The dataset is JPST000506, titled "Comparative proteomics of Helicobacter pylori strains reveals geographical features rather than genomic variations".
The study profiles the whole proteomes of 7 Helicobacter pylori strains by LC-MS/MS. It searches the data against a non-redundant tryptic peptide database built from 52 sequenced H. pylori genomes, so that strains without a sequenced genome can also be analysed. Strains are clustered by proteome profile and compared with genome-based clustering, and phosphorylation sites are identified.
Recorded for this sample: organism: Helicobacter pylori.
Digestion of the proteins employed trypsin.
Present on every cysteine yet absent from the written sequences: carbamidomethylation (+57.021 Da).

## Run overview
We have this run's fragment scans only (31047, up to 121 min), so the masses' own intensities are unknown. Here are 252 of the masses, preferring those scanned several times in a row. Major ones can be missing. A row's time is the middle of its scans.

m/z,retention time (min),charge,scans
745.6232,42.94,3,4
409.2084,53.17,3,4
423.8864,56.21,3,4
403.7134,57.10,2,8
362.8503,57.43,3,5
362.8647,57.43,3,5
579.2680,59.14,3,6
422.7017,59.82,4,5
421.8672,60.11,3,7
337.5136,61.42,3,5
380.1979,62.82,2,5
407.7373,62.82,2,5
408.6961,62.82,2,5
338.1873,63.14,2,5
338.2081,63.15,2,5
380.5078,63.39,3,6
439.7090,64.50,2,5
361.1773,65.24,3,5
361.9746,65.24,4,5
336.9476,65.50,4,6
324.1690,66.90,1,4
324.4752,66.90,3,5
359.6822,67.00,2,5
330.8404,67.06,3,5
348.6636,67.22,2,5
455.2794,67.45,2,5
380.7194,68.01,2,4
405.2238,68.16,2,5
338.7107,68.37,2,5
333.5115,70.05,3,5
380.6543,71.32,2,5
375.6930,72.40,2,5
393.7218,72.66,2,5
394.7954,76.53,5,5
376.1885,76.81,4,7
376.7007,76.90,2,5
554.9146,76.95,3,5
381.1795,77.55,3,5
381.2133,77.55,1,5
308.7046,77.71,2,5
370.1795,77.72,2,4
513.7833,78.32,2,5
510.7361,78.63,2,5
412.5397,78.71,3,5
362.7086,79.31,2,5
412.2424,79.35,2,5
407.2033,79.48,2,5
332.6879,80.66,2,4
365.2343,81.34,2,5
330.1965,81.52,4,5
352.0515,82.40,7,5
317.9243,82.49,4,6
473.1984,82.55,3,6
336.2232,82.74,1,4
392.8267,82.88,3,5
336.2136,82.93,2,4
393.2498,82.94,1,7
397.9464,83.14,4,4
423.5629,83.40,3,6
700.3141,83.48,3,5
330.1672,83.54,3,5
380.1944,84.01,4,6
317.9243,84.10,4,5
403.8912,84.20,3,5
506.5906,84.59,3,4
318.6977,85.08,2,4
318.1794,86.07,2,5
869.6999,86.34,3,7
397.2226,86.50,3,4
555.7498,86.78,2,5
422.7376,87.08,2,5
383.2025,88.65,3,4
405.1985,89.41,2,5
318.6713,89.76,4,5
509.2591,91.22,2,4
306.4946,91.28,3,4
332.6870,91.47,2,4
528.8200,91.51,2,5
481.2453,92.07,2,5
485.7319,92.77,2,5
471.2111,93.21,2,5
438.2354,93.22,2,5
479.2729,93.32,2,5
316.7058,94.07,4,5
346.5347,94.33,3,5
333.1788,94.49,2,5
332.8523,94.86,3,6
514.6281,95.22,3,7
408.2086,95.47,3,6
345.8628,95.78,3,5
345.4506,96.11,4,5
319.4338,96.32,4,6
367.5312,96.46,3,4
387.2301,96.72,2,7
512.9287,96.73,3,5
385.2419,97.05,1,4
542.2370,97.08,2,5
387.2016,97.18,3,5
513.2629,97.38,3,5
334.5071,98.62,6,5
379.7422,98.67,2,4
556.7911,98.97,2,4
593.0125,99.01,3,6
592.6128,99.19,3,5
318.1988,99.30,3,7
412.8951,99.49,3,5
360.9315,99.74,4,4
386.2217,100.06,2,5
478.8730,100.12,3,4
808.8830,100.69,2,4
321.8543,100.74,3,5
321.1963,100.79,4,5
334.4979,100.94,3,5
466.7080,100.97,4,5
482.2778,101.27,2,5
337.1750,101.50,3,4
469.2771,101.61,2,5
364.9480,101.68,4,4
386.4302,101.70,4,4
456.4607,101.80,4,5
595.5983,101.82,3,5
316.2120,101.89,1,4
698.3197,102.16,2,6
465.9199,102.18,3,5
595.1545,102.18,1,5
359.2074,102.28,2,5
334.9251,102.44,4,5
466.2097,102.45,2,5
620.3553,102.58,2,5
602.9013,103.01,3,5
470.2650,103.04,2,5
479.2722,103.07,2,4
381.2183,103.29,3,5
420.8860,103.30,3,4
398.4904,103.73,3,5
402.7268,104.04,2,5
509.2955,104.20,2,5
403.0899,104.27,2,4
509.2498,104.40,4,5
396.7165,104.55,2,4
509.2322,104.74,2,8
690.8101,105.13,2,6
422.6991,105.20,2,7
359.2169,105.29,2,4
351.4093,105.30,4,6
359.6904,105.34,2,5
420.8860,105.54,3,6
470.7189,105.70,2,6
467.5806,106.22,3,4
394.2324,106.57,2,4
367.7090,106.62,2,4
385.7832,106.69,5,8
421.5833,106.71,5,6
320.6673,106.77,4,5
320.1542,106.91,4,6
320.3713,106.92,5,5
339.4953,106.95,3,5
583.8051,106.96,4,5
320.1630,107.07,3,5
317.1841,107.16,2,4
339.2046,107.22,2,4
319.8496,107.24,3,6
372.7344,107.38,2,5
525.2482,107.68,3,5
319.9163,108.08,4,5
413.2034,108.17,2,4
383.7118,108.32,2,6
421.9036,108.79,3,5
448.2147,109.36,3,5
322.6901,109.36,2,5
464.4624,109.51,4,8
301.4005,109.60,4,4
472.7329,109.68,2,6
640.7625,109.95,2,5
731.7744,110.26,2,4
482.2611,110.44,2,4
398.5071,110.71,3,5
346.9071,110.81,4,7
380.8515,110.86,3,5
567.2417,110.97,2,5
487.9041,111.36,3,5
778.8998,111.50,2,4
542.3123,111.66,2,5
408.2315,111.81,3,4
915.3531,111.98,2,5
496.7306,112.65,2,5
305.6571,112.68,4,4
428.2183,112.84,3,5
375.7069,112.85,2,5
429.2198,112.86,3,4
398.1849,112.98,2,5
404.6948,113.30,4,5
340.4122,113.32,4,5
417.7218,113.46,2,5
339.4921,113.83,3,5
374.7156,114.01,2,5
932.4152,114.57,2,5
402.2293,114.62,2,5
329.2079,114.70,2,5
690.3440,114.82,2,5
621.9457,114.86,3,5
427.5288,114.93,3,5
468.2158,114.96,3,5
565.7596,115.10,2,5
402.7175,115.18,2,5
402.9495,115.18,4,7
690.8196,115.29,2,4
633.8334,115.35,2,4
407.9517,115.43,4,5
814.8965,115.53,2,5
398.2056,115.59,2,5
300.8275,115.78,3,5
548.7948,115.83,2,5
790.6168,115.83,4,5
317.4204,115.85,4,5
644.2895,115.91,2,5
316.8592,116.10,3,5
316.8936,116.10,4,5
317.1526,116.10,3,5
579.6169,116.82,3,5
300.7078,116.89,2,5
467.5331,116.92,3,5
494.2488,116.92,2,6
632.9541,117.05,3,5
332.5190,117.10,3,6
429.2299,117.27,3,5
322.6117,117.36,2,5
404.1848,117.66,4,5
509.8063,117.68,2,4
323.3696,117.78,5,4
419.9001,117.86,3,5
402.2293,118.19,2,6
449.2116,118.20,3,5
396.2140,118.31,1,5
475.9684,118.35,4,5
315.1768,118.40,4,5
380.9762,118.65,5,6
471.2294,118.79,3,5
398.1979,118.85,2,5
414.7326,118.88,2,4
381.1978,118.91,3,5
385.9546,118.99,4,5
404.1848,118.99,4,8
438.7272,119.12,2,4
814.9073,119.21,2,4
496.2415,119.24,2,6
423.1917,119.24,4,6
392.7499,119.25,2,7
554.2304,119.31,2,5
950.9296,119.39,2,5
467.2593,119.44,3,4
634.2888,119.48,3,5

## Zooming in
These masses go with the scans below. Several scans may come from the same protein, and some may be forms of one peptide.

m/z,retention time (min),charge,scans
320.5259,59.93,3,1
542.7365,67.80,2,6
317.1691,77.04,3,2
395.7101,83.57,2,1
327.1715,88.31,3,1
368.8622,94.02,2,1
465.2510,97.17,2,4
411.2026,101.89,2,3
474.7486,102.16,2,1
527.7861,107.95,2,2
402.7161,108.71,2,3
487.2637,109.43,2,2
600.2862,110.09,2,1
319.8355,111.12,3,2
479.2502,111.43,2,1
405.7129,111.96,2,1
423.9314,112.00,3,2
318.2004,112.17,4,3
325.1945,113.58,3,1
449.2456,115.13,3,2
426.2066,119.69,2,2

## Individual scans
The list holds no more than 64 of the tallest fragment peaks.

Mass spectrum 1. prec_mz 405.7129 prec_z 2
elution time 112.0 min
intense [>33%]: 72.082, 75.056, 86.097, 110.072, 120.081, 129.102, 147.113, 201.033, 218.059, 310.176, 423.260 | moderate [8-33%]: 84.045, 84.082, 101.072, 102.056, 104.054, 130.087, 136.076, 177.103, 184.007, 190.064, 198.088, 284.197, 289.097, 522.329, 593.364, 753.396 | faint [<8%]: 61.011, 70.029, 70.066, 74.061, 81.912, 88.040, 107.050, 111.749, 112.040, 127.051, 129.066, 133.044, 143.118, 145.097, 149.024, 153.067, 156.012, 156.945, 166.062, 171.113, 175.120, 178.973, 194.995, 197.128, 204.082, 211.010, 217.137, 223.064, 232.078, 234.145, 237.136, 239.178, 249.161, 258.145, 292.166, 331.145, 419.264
Interpreted peaks: 72.082 (imm. V); 84.082 (imm. K-NH3); 86.097 (imm. L/I); 129.102 (y1-H2O); 130.087 (y1-NH3); 133.044 (imm. C(cam)); 136.076 (imm. Y); 143.118 (internal-AV-CO); 147.113 (y1); 171.113 (internal-AV); 190.064 (a2); 218.059 (b2); 284.197 (internal-AVL); 289.097 (b3); 292.166 (y2-H2O); 310.176 (y2); 331.145 (internal-CAV); 423.260 (y3); 522.329 (y4); 593.364 (y5); 753.396 (y6)
Likeliest peptide: GCAVLYK (0.99)
From: Glycine--tRNA ligase alpha subunit (glyQ, A0A7K1P069)

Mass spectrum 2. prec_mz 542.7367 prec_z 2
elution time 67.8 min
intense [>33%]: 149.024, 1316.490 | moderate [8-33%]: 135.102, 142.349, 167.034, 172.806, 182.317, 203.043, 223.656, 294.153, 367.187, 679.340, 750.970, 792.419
Interpreted peaks: 294.153 (y2); 679.340 (y6)
Likeliest peptide: EEM[Oxidation]GLTNM[Oxidation]K (0.90)
From: Phosphoenolpyruvate synthase (ppsA, Q9ZMV4)

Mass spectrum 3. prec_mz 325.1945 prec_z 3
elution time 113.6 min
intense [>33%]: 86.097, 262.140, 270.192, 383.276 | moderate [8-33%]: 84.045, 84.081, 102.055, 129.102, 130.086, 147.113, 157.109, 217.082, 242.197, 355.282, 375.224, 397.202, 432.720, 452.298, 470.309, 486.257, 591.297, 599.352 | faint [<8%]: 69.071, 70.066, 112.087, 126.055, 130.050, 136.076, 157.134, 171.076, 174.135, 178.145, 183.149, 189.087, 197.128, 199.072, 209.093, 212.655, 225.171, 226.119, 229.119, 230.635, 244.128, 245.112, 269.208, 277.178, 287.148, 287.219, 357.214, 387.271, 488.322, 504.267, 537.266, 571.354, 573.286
Interpreted peaks: 84.045 (imm. E-H2O); 84.081 (imm. K-NH3); 86.097 (imm. L/I); 102.055 (imm. E); 112.087 (imm. R-NH3); 129.102 (y1-H2O); 130.086 (y1-NH3); 147.113 (y1); 189.087 (internal-SE-CO); 199.072 (internal-SE-H2O); 217.082 (internal-SE); 229.119 (internal-ID); 242.197 (a2); 244.128 (y2-H2O); 245.112 (y2-NH3); 262.140 (y2); 270.192 (b2); 287.148 (y5-H2O 2+); 355.282 (a3); 357.214 (y3-H2O); 375.224 (y3); 383.276 (b3); 452.298 (b4-H2O); 470.309 (b4); 486.257 (y4-H2O); 504.267 (y4); 571.354 (a5); 573.286 (y5-H2O); 591.297 (y5); 599.352 (b5)
Likeliest peptide: RIISEIDK (0.99)
From: Putative peptidyl-prolyl cis-trans isomerase HP_0175 (HP_0175, P56112) (or a close relative)

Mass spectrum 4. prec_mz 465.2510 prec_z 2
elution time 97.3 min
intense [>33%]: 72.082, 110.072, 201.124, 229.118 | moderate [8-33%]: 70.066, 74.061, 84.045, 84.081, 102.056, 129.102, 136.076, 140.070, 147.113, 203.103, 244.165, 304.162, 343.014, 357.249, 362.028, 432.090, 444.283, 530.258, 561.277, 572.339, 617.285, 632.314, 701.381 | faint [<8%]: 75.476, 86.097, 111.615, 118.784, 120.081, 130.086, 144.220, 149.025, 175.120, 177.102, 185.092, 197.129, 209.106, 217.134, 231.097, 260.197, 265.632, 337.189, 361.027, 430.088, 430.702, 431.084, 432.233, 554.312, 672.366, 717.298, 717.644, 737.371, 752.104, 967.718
Interpreted peaks: 70.066 (imm. P); 72.082 (imm. V); 84.045 (imm. E-H2O); 84.081 (imm. K-NH3); 86.097 (imm. L/I); 102.056 (imm. E); 129.102 (y1-H2O); 130.086 (y1-NH3); 147.113 (y1); 201.124 (a2); 229.118 (b2); 260.197 (y2); 357.249 (y3); 444.283 (y4); 572.339 (y5); 701.381 (y6)
Likeliest peptide: VEEQSPLK (0.99)
From: 7-alpha-hydroxysteroid dehydrogenase (fabL, A0A0B2E5V3)
Likely co-fragmented peptide: RQFEAM[Oxidation]SPEER, 3+, precursor 465.88. Ions: 175.120 (y1); 304.162 (y2); 432.233 (b3); 530.258 (y4); 561.277 (b4); 617.285 (y5); 632.314 (b5)

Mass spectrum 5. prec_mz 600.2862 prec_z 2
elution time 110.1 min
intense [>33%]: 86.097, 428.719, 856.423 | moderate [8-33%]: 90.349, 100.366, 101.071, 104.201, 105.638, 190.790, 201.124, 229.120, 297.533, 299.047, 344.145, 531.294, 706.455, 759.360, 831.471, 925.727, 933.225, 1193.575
Interpreted peaks: 86.097 (imm. L/I); 201.124 (a2); 229.120 (b2); 344.145 (b3); 428.719 (y7 2+); 531.294 (y4); 759.360 (y6); 856.423 (y7)
Likeliest peptide: LDDPNNENIR (0.90)
From: Anaphase-promoting protein (F7218_03060, A0A7K1NZI2)

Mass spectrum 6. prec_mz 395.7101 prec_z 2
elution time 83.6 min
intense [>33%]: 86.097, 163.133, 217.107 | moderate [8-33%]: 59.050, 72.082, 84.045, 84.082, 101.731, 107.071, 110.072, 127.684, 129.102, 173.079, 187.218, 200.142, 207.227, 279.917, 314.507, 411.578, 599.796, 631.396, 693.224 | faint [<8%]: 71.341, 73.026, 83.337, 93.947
Interpreted peaks: 84.045 (imm. E-H2O); 84.082 (imm. K-NH3); 86.097 (imm. L/I); 200.142 (b2)
Likeliest peptide: KACELGL (0.60)
From: Beta-lactamase (hcpG, L7XBJ4), if the peptide is right

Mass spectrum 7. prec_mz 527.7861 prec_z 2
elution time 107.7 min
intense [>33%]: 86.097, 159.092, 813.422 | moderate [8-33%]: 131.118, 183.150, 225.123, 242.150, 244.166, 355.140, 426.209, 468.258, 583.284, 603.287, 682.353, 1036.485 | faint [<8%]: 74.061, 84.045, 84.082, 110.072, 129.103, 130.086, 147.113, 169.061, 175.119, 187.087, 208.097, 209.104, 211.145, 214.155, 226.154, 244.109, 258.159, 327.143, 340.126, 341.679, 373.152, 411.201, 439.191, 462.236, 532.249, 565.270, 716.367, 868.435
Interpreted peaks: 84.045 (imm. E-H2O); 86.097 (imm. L/I); 175.119 (y1); 183.150 (internal-PL-CO); 211.145 (internal-PL); 214.155 (a2); 225.123 (b2-NH3); 242.150 (b2); 462.236 (y8-H2O 2+); 532.249 (y4); 603.287 (y5); 716.367 (y6); 813.422 (y7)
Likeliest peptide: LQPLANNER (0.99)
From: 2-dehydro-3-deoxyphosphooctonate aldolase (kdsA, A0ABD7CB21)
Likely co-fragmented peptide: EGWVDSHPK, 2+, precursor 527.75. Ions: 147.113 (y1); 244.166 (y2); 373.152 (b3); 468.258 (y4); 583.284 (y5); 682.353 (y6); 868.435 (y7)

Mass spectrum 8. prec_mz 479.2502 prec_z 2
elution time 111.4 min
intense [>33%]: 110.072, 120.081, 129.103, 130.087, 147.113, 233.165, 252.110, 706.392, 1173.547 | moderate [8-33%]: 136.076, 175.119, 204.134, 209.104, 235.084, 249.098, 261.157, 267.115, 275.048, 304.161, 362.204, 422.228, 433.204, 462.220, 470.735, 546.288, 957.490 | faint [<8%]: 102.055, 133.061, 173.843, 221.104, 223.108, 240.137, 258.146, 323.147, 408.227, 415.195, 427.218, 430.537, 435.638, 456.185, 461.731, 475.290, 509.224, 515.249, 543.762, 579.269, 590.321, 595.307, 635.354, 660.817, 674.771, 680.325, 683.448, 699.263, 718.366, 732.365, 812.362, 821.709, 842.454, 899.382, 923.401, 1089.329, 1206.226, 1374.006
Interpreted peaks: 110.072 (imm. H); 120.081 (imm. F); 129.103 (y1-H2O); 130.087 (y1-NH3); 147.113 (y1); 204.134 (y2); 209.104 (internal-HA); 235.084 (b2-NH3); 252.110 (b2); 261.157 (y3); 323.147 (b3); 408.227 (y4); 422.228 (y8 2+); 470.735 (parent-NH3 2+); 635.354 (y6); 680.325 (b6-NH3); 706.392 (y7); 957.490 (parent)
Likeliest peptide: NHANLFGGK (0.99)
From: ATPase AAA (AA973_01780, A0A1A9H824)

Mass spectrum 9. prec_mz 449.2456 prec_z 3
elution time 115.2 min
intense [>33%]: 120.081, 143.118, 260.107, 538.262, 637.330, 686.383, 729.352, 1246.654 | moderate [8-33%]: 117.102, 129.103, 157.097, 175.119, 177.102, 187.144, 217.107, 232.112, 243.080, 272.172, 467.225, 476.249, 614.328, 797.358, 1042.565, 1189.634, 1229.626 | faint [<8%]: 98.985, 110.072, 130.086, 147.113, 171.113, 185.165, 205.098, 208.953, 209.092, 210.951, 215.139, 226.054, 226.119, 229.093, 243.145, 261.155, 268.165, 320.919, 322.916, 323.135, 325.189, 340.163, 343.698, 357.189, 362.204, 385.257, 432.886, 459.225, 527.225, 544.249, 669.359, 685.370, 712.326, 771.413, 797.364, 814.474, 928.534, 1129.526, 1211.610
Interpreted peaks: 120.081 (imm. F); 129.103 (a2); 130.086 (y1-NH3); 147.113 (y1); 157.097 (b2); 243.145 (y2-H2O); 261.155 (y2); 325.189 (internal-PIN); 343.698 (y6 2+); 357.189 (internal-NNK); 362.204 (y3); 459.225 (y4-NH3); 476.249 (y4); 669.359 (y6-NH3); 686.383 (y6); 814.474 (y7); 1042.565 (y9); 1189.634 (y10); 1229.626 (y11-NH3); 1246.654 (y11)
Likeliest peptide: VGFNNKPINTNK (0.99)
From: Outer membrane beta-barrel protein HofF (hofF, A0AB37V2W3)
Likely co-fragmented peptide: VCVAYER, 2+, precursor 448.72. Ions: 175.119 (y1); 260.107 (b2); 467.225 (y3); 538.262 (y4); 637.330 (y5); 797.364 (y6)

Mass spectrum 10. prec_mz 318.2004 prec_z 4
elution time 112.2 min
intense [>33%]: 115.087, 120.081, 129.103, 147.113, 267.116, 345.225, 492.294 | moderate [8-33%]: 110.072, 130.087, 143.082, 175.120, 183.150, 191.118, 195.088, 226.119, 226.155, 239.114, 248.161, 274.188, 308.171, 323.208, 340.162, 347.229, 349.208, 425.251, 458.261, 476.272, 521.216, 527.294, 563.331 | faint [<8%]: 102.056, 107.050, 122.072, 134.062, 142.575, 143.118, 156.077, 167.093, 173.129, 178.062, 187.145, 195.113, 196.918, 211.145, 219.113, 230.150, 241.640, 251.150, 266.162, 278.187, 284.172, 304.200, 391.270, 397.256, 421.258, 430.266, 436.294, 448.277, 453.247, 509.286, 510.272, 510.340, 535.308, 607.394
Interpreted peaks: 110.072 (imm. H); 129.103 (y1-H2O); 130.087 (y1-NH3); 147.113 (y1); 167.093 (a2); 195.088 (b2); 266.162 (y2-H2O); 284.172 (y2); 304.200 (y5 2+); 308.171 (b3); 397.256 (y3); 421.258 (b4); 510.340 (y4); 607.394 (y5)
Likeliest peptide: GHLLNKPLLHK (0.99)
From: ABC transporter permease (yaeE, A0A0B2DXC3)

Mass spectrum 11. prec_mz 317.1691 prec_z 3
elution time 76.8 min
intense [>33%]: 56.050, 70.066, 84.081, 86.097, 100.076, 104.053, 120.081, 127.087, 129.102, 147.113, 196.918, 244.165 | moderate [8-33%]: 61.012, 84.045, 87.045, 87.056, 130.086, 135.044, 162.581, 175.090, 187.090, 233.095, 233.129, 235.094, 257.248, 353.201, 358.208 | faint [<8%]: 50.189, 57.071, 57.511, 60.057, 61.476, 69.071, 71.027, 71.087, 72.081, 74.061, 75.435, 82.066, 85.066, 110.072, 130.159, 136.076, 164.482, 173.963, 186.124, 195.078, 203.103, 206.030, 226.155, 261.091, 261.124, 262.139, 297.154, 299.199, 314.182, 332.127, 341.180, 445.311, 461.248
Interpreted peaks: 70.066 (imm. P); 74.061 (y1 2+); 84.045 (imm. Q-NH3); 84.081 (imm. K-NH3); 87.056 (imm. N); 104.053 (imm. M); 120.081 (imm. F); 129.102 (y1-H2O); 130.086 (y1-NH3); 147.113 (y1); 186.124 (b2); 226.155 (y2-H2O); 244.165 (y2); 297.154 (b3-NH3); 314.182 (b3); 341.180 (y3-NH3); 358.208 (y3); 461.248 (b4)
Likeliest peptide: KGQFMNPK (0.98)
From: 2-dehydro-3-deoxyphosphooctonate aldolase (kdsA, A0ABD7CB21)

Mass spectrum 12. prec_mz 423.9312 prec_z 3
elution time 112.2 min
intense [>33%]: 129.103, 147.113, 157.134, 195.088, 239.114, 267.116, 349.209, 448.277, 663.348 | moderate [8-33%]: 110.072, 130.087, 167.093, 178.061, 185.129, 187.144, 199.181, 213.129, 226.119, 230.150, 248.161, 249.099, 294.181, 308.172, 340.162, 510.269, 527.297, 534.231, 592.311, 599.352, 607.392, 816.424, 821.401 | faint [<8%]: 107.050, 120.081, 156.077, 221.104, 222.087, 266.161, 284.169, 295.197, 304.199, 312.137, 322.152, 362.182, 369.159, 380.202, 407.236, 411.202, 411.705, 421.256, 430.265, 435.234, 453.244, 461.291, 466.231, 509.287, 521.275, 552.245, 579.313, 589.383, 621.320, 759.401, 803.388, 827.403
The same neutral mass as scan 10, in a different charge state and at about the same time. Shared peaks include that scan's b2, b3, b4, y1, y2, y5 and y5 2+.
Interpreted peaks: 110.072 (imm. H); 129.103 (y1-H2O); 130.087 (y1-NH3); 147.113 (y1); 167.093 (a2); 195.088 (b2); 266.161 (y2-H2O); 284.169 (y2); 304.199 (y5 2+); 308.172 (b3); 421.256 (b4); 607.392 (y5)
Likeliest peptide: GHLLNKPLLHK (0.99)
From: ABC transporter permease (yaeE, A0A0B2DXC3)

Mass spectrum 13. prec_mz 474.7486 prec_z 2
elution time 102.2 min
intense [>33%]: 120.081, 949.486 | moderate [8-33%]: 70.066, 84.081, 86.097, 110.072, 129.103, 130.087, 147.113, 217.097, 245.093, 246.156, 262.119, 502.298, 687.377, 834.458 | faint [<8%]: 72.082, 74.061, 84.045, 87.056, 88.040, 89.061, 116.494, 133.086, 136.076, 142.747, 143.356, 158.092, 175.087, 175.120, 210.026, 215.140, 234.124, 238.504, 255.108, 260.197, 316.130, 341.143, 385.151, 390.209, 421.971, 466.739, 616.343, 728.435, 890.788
Interpreted peaks: 84.045 (imm. Q-NH3); 84.081 (imm. K-NH3); 86.097 (imm. L/I); 87.056 (imm. N); 120.081 (imm. F); 129.103 (y1-H2O); 130.087 (y1-NH3); 147.113 (y1); 234.124 (a2); 245.093 (b2-NH3); 260.197 (y2); 262.119 (b2); 316.130 (b3-NH3); 502.298 (y4); 616.343 (y5); 687.377 (y6)
Likeliest peptide: FNANNQLK (0.99)
From: a variant or close relative of ATPase AAA (AA973_01780, A0A1A9H824)

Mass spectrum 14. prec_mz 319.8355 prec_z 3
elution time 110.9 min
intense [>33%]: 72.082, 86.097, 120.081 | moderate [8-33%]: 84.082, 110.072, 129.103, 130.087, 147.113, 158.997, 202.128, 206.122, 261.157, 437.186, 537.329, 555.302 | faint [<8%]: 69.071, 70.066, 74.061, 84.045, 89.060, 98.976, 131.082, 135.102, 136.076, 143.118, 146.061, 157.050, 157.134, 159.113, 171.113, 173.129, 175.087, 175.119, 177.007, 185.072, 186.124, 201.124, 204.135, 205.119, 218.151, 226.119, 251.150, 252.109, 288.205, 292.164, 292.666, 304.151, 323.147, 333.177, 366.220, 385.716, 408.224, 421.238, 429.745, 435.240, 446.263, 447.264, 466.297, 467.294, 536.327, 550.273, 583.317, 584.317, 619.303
Same neutral mass as scan 8, at another charge. The peaks in common include scan 8's b2, b3, y1, y2, y3 and y4.
Interpreted peaks: 74.061 (y1 2+); 84.082 (imm. K-NH3); 86.097 (imm. L/I); 110.072 (imm. H); 120.081 (imm. F); 129.103 (y1-H2O); 130.087 (y1-NH3); 131.082 (y3 2+); 147.113 (y1); 186.124 (y2-H2O); 204.135 (y2); 252.109 (b2); 261.157 (y3); 323.147 (b3); 408.224 (y4); 437.186 (b4); 550.273 (b5)
Likeliest peptide: NHANLFGGK (0.99)
From: ATPase AAA (AA973_01780, A0A1A9H824)

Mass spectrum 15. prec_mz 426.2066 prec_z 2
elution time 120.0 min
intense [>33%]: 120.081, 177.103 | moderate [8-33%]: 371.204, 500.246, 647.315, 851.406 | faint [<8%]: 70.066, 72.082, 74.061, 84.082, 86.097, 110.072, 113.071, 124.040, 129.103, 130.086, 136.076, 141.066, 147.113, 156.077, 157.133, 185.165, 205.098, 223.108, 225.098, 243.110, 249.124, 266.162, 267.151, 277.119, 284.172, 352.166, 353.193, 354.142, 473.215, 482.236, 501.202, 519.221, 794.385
Interpreted peaks: 84.082 (imm. K-NH3); 110.072 (imm. H); 120.081 (imm. F); 129.103 (y1-H2O); 130.086 (y1-NH3); 147.113 (y1); 177.103 (a2); 205.098 (b2); 225.098 (internal-SH); 249.124 (internal-FE-CO); 266.162 (y2-H2O); 277.119 (internal-FE); 284.172 (y2); 352.166 (b3); 353.193 (y3-H2O); 354.142 (internal-ESH); 371.204 (y3); 482.236 (y4-H2O); 500.246 (y4); 647.315 (y5); 794.385 (y6); 851.406 (parent)
Likeliest peptide: GFFESHK (0.99)
From: Flagellar motor switch protein (HPATCC43504_01324, A0AAD1DCD8)

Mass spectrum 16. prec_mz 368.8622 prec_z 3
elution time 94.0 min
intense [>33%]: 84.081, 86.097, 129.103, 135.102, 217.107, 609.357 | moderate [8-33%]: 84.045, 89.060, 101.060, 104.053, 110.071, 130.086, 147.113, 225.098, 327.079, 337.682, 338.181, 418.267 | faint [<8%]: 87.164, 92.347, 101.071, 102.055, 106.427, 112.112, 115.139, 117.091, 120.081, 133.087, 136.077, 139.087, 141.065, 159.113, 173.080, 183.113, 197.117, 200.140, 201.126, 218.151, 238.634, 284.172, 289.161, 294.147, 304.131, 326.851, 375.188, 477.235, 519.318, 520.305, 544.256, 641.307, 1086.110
Interpreted peaks: 84.081 (imm. K-NH3); 86.097 (imm. L/I); 104.053 (imm. M); 110.071 (imm. H); 129.103 (y1-H2O); 130.086 (y1-NH3); 147.113 (y1); 200.140 (y2-H2O); 201.126 (y2-NH3); 218.151 (y2); 225.098 (b2); 338.181 (b3); 418.267 (y4); 519.318 (y5)
Likeliest peptide: SHLM[Oxidation]TTLSAK (0.99)
From: Outer membrane protein HofB (hofB, A0A7G1HPT2)

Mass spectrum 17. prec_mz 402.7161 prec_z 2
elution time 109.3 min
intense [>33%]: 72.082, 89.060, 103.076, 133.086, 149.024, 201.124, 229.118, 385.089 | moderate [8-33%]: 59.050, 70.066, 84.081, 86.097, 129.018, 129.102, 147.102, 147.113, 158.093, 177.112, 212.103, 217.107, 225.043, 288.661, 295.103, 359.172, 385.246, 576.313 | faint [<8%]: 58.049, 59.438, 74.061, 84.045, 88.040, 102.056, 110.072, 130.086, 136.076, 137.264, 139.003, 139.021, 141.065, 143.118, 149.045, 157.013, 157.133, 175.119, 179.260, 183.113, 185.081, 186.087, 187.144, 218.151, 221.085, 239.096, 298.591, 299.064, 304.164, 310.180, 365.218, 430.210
Interpreted peaks: 70.066 (imm. P); 72.082 (imm. V); 84.045 (imm. E-H2O); 84.081 (imm. K-NH3); 102.056 (imm. E); 129.102 (y1-H2O); 130.086 (y1-NH3); 147.113 (y1); 201.124 (a2); 218.151 (y2); 229.118 (b2); 288.661 (y5 2+); 359.172 (internal-PNF); 365.218 (y3); 430.210 (internal-PNFA); 576.313 (y5)
Likeliest peptide: VEPNFAK (0.75)
From: Hydrogenase 2 large subunit (B0X56_04455, A0ABD6QX52), if the peptide is right

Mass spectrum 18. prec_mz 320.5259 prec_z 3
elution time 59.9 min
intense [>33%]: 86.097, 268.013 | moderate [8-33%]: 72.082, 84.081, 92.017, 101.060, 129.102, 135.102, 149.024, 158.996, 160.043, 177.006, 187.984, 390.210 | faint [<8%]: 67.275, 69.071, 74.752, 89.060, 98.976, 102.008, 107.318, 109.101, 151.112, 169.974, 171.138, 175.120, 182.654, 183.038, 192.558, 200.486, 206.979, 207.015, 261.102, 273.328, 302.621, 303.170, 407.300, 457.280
Interpreted peaks: 72.082 (imm. V); 84.081 (imm. K-NH3); 86.097 (imm. L/I); 175.120 (y1); 390.210 (y3); 457.280 (b5)
Likeliest peptide: KASAVITNR (0.90)
From: Phosphoenolpyruvate synthase (ppsA, Q9ZMV4)

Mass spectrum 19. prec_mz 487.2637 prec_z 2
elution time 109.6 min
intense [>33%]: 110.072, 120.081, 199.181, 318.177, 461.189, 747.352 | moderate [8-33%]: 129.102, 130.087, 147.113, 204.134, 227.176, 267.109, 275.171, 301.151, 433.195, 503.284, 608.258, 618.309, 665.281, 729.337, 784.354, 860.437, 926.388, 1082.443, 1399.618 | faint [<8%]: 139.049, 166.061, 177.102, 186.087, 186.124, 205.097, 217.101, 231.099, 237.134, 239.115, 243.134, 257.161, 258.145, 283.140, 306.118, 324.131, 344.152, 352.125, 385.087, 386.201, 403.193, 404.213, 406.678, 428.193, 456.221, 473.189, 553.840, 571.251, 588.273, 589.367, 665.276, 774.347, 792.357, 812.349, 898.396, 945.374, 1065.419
Interpreted peaks: 129.102 (y1-H2O); 130.087 (y1-NH3); 147.113 (y1); 199.181 (a2); 227.176 (b2); 257.161 (y2-H2O); 258.145 (y2-NH3); 275.171 (y2); 386.201 (y3-H2O); 404.213 (y3); 473.189 (internal-EDVE); 503.284 (y4); 618.309 (y5); 729.337 (y6-H2O); 747.352 (y6); 860.437 (y7)
Likeliest peptide: IIEDVEQK (0.99)
From: 7-alpha-hydroxysteroid dehydrogenase (fabL, A0A0B2E5V3)

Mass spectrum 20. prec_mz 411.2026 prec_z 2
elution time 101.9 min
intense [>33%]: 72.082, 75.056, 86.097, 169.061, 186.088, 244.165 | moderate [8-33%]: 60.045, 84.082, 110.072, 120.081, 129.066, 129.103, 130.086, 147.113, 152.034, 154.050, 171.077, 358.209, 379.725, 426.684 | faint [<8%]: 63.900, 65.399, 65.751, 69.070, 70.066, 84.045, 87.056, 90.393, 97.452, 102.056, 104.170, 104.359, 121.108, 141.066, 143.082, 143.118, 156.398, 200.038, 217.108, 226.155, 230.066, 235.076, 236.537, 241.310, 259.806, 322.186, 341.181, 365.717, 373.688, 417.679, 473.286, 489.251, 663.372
Compared with scan 11, this peptide measures about 128.09 Da lighter. Recurring here: scan 11's y1, y2 and y3. Shifted by that mass: scan 11's b3 to 186.088 (b2 here).
Interpreted peaks: 70.066 (imm. P); 84.045 (imm. Q-NH3); 84.082 (imm. K-NH3); 87.056 (imm. N); 120.081 (imm. F); 129.103 (y1-H2O); 130.086 (y1-NH3); 147.113 (y1); 169.061 (b2-NH3); 186.088 (b2); 226.155 (y2-H2O); 244.165 (y2); 341.181 (y3-NH3); 358.209 (y3); 489.251 (y4)
Likeliest peptide: GQFMNPK (0.99)
From: 2-dehydro-3-deoxyphosphooctonate aldolase (kdsA, A0ABD7CB21)

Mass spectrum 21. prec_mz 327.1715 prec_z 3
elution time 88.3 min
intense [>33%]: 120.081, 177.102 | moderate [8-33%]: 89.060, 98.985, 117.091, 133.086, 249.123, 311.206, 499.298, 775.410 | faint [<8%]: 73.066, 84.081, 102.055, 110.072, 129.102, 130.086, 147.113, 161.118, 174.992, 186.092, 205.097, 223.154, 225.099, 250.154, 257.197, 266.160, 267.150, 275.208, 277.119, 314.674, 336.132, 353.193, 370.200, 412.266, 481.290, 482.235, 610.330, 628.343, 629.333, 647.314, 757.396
Compared with scan 15, the neutral mass is about 128.09 Da heavier. Shared peaks include that scan's b2 and y1. Shifted by that mass: that scan's y2 to 412.266 (y3 here), y3 to 499.298 (y4 here), y4 to 628.343 (y5 here), y5 to 775.410 (y6 here).
Interpreted peaks: 84.081 (imm. K-NH3); 102.055 (imm. E); 110.072 (imm. H); 120.081 (imm. F); 129.102 (y1-H2O); 130.086 (y1-NH3); 147.113 (y1); 177.102 (a2); 205.097 (b2); 225.099 (internal-SH); 249.123 (internal-FE-CO); 250.154 (y4 2+); 257.197 (y2-H2O); 266.160 (internal-HK); 275.208 (y2); 277.119 (internal-FE); 314.674 (y5 2+); 353.193 (internal-SHK); 412.266 (y3); 481.290 (y4-H2O); 482.235 (internal-ESHK); 499.298 (y4); 610.330 (y5-H2O); 628.343 (y5); 757.396 (y6-H2O); 775.410 (y6)
Likeliest peptide: GFFESHKK (0.99)
From: Flagellar motor switch protein (HPATCC43504_01324, A0AAD1DCD8)

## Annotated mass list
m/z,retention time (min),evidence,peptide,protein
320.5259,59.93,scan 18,KASAVITNR,ppsA
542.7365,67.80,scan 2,EEM[Oxidation]GLTNM[Oxidation]K,ppsA
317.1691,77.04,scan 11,KGQFMNPK,kdsA
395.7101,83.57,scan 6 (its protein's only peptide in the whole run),KACELGL (uncertain),"hcpG, if the peptide is right (rests on one peptide)"
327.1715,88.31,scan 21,GFFESHKK,Flagellar motor switch protein (A0AAD1DCD8)
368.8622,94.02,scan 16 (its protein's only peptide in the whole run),SHLM[Oxidation]TTLSAK,hofB (rests on one peptide)
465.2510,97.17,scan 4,VEEQSPLK,fabL
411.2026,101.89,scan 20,GQFMNPK,kdsA
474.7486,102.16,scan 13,FNANNQLK,a variant or close relative of ATPase AAA (A0A1A9H824)
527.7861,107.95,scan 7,LQPLANNER,kdsA
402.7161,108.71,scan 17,VEPNFAK (uncertain),"Hydrogenase 2 large subunit (A0ABD6QX52), if the peptide is right"
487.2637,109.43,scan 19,IIEDVEQK,fabL
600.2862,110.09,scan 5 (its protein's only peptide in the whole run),LDDPNNENIR,Anaphase-promoting protein (A0A7K1NZI2) (rests on one peptide)
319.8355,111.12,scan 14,NHANLFGGK,ATPase AAA (A0A1A9H824)
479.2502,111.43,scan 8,NHANLFGGK,ATPase AAA (A0A1A9H824)
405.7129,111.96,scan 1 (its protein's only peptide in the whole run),GCAVLYK,glyQ (rests on one peptide)
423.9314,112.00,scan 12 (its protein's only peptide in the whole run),GHLLNKPLLHK,yaeE (rests on one peptide)
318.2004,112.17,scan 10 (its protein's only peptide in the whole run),GHLLNKPLLHK,yaeE (rests on one peptide)
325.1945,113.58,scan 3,RIISEIDK,HP_0175 (or a close relative)
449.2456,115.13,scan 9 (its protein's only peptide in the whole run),VGFNNKPINTNK,hofF (rests on one peptide)
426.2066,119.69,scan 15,GFFESHK,Flagellar motor switch protein (A0AAD1DCD8)

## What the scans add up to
- Scans 2 and 18: 2 peptides of Phosphoenolpyruvate synthase (ppsA, Q9ZMV4). These scans cover residues 416-424 and 644-652 of its 812 residues.
- Scans 4 and 19: 2 peptides of 7-alpha-hydroxysteroid dehydrogenase (fabL, A0A0B2E5V3). These scans cover residues 50-57 and 217-224 of its 262 residues.
- Scans 7, 11 and 20: 3 peptides of 2-dehydro-3-deoxyphosphooctonate aldolase (kdsA, A0ABD7CB21). These scans cover residues 33-41 and 131-138 of its 276 residues.
- Scans 8, 13 and 14: 2 peptides of ATPase AAA (AA973_01780, A0A1A9H824) or of its close relatives.
- Scans 15 and 21: 2 peptides of Flagellar motor switch protein (HPATCC43504_01324, A0AAD1DCD8). These scans cover residues 76-83 of its 178 residues.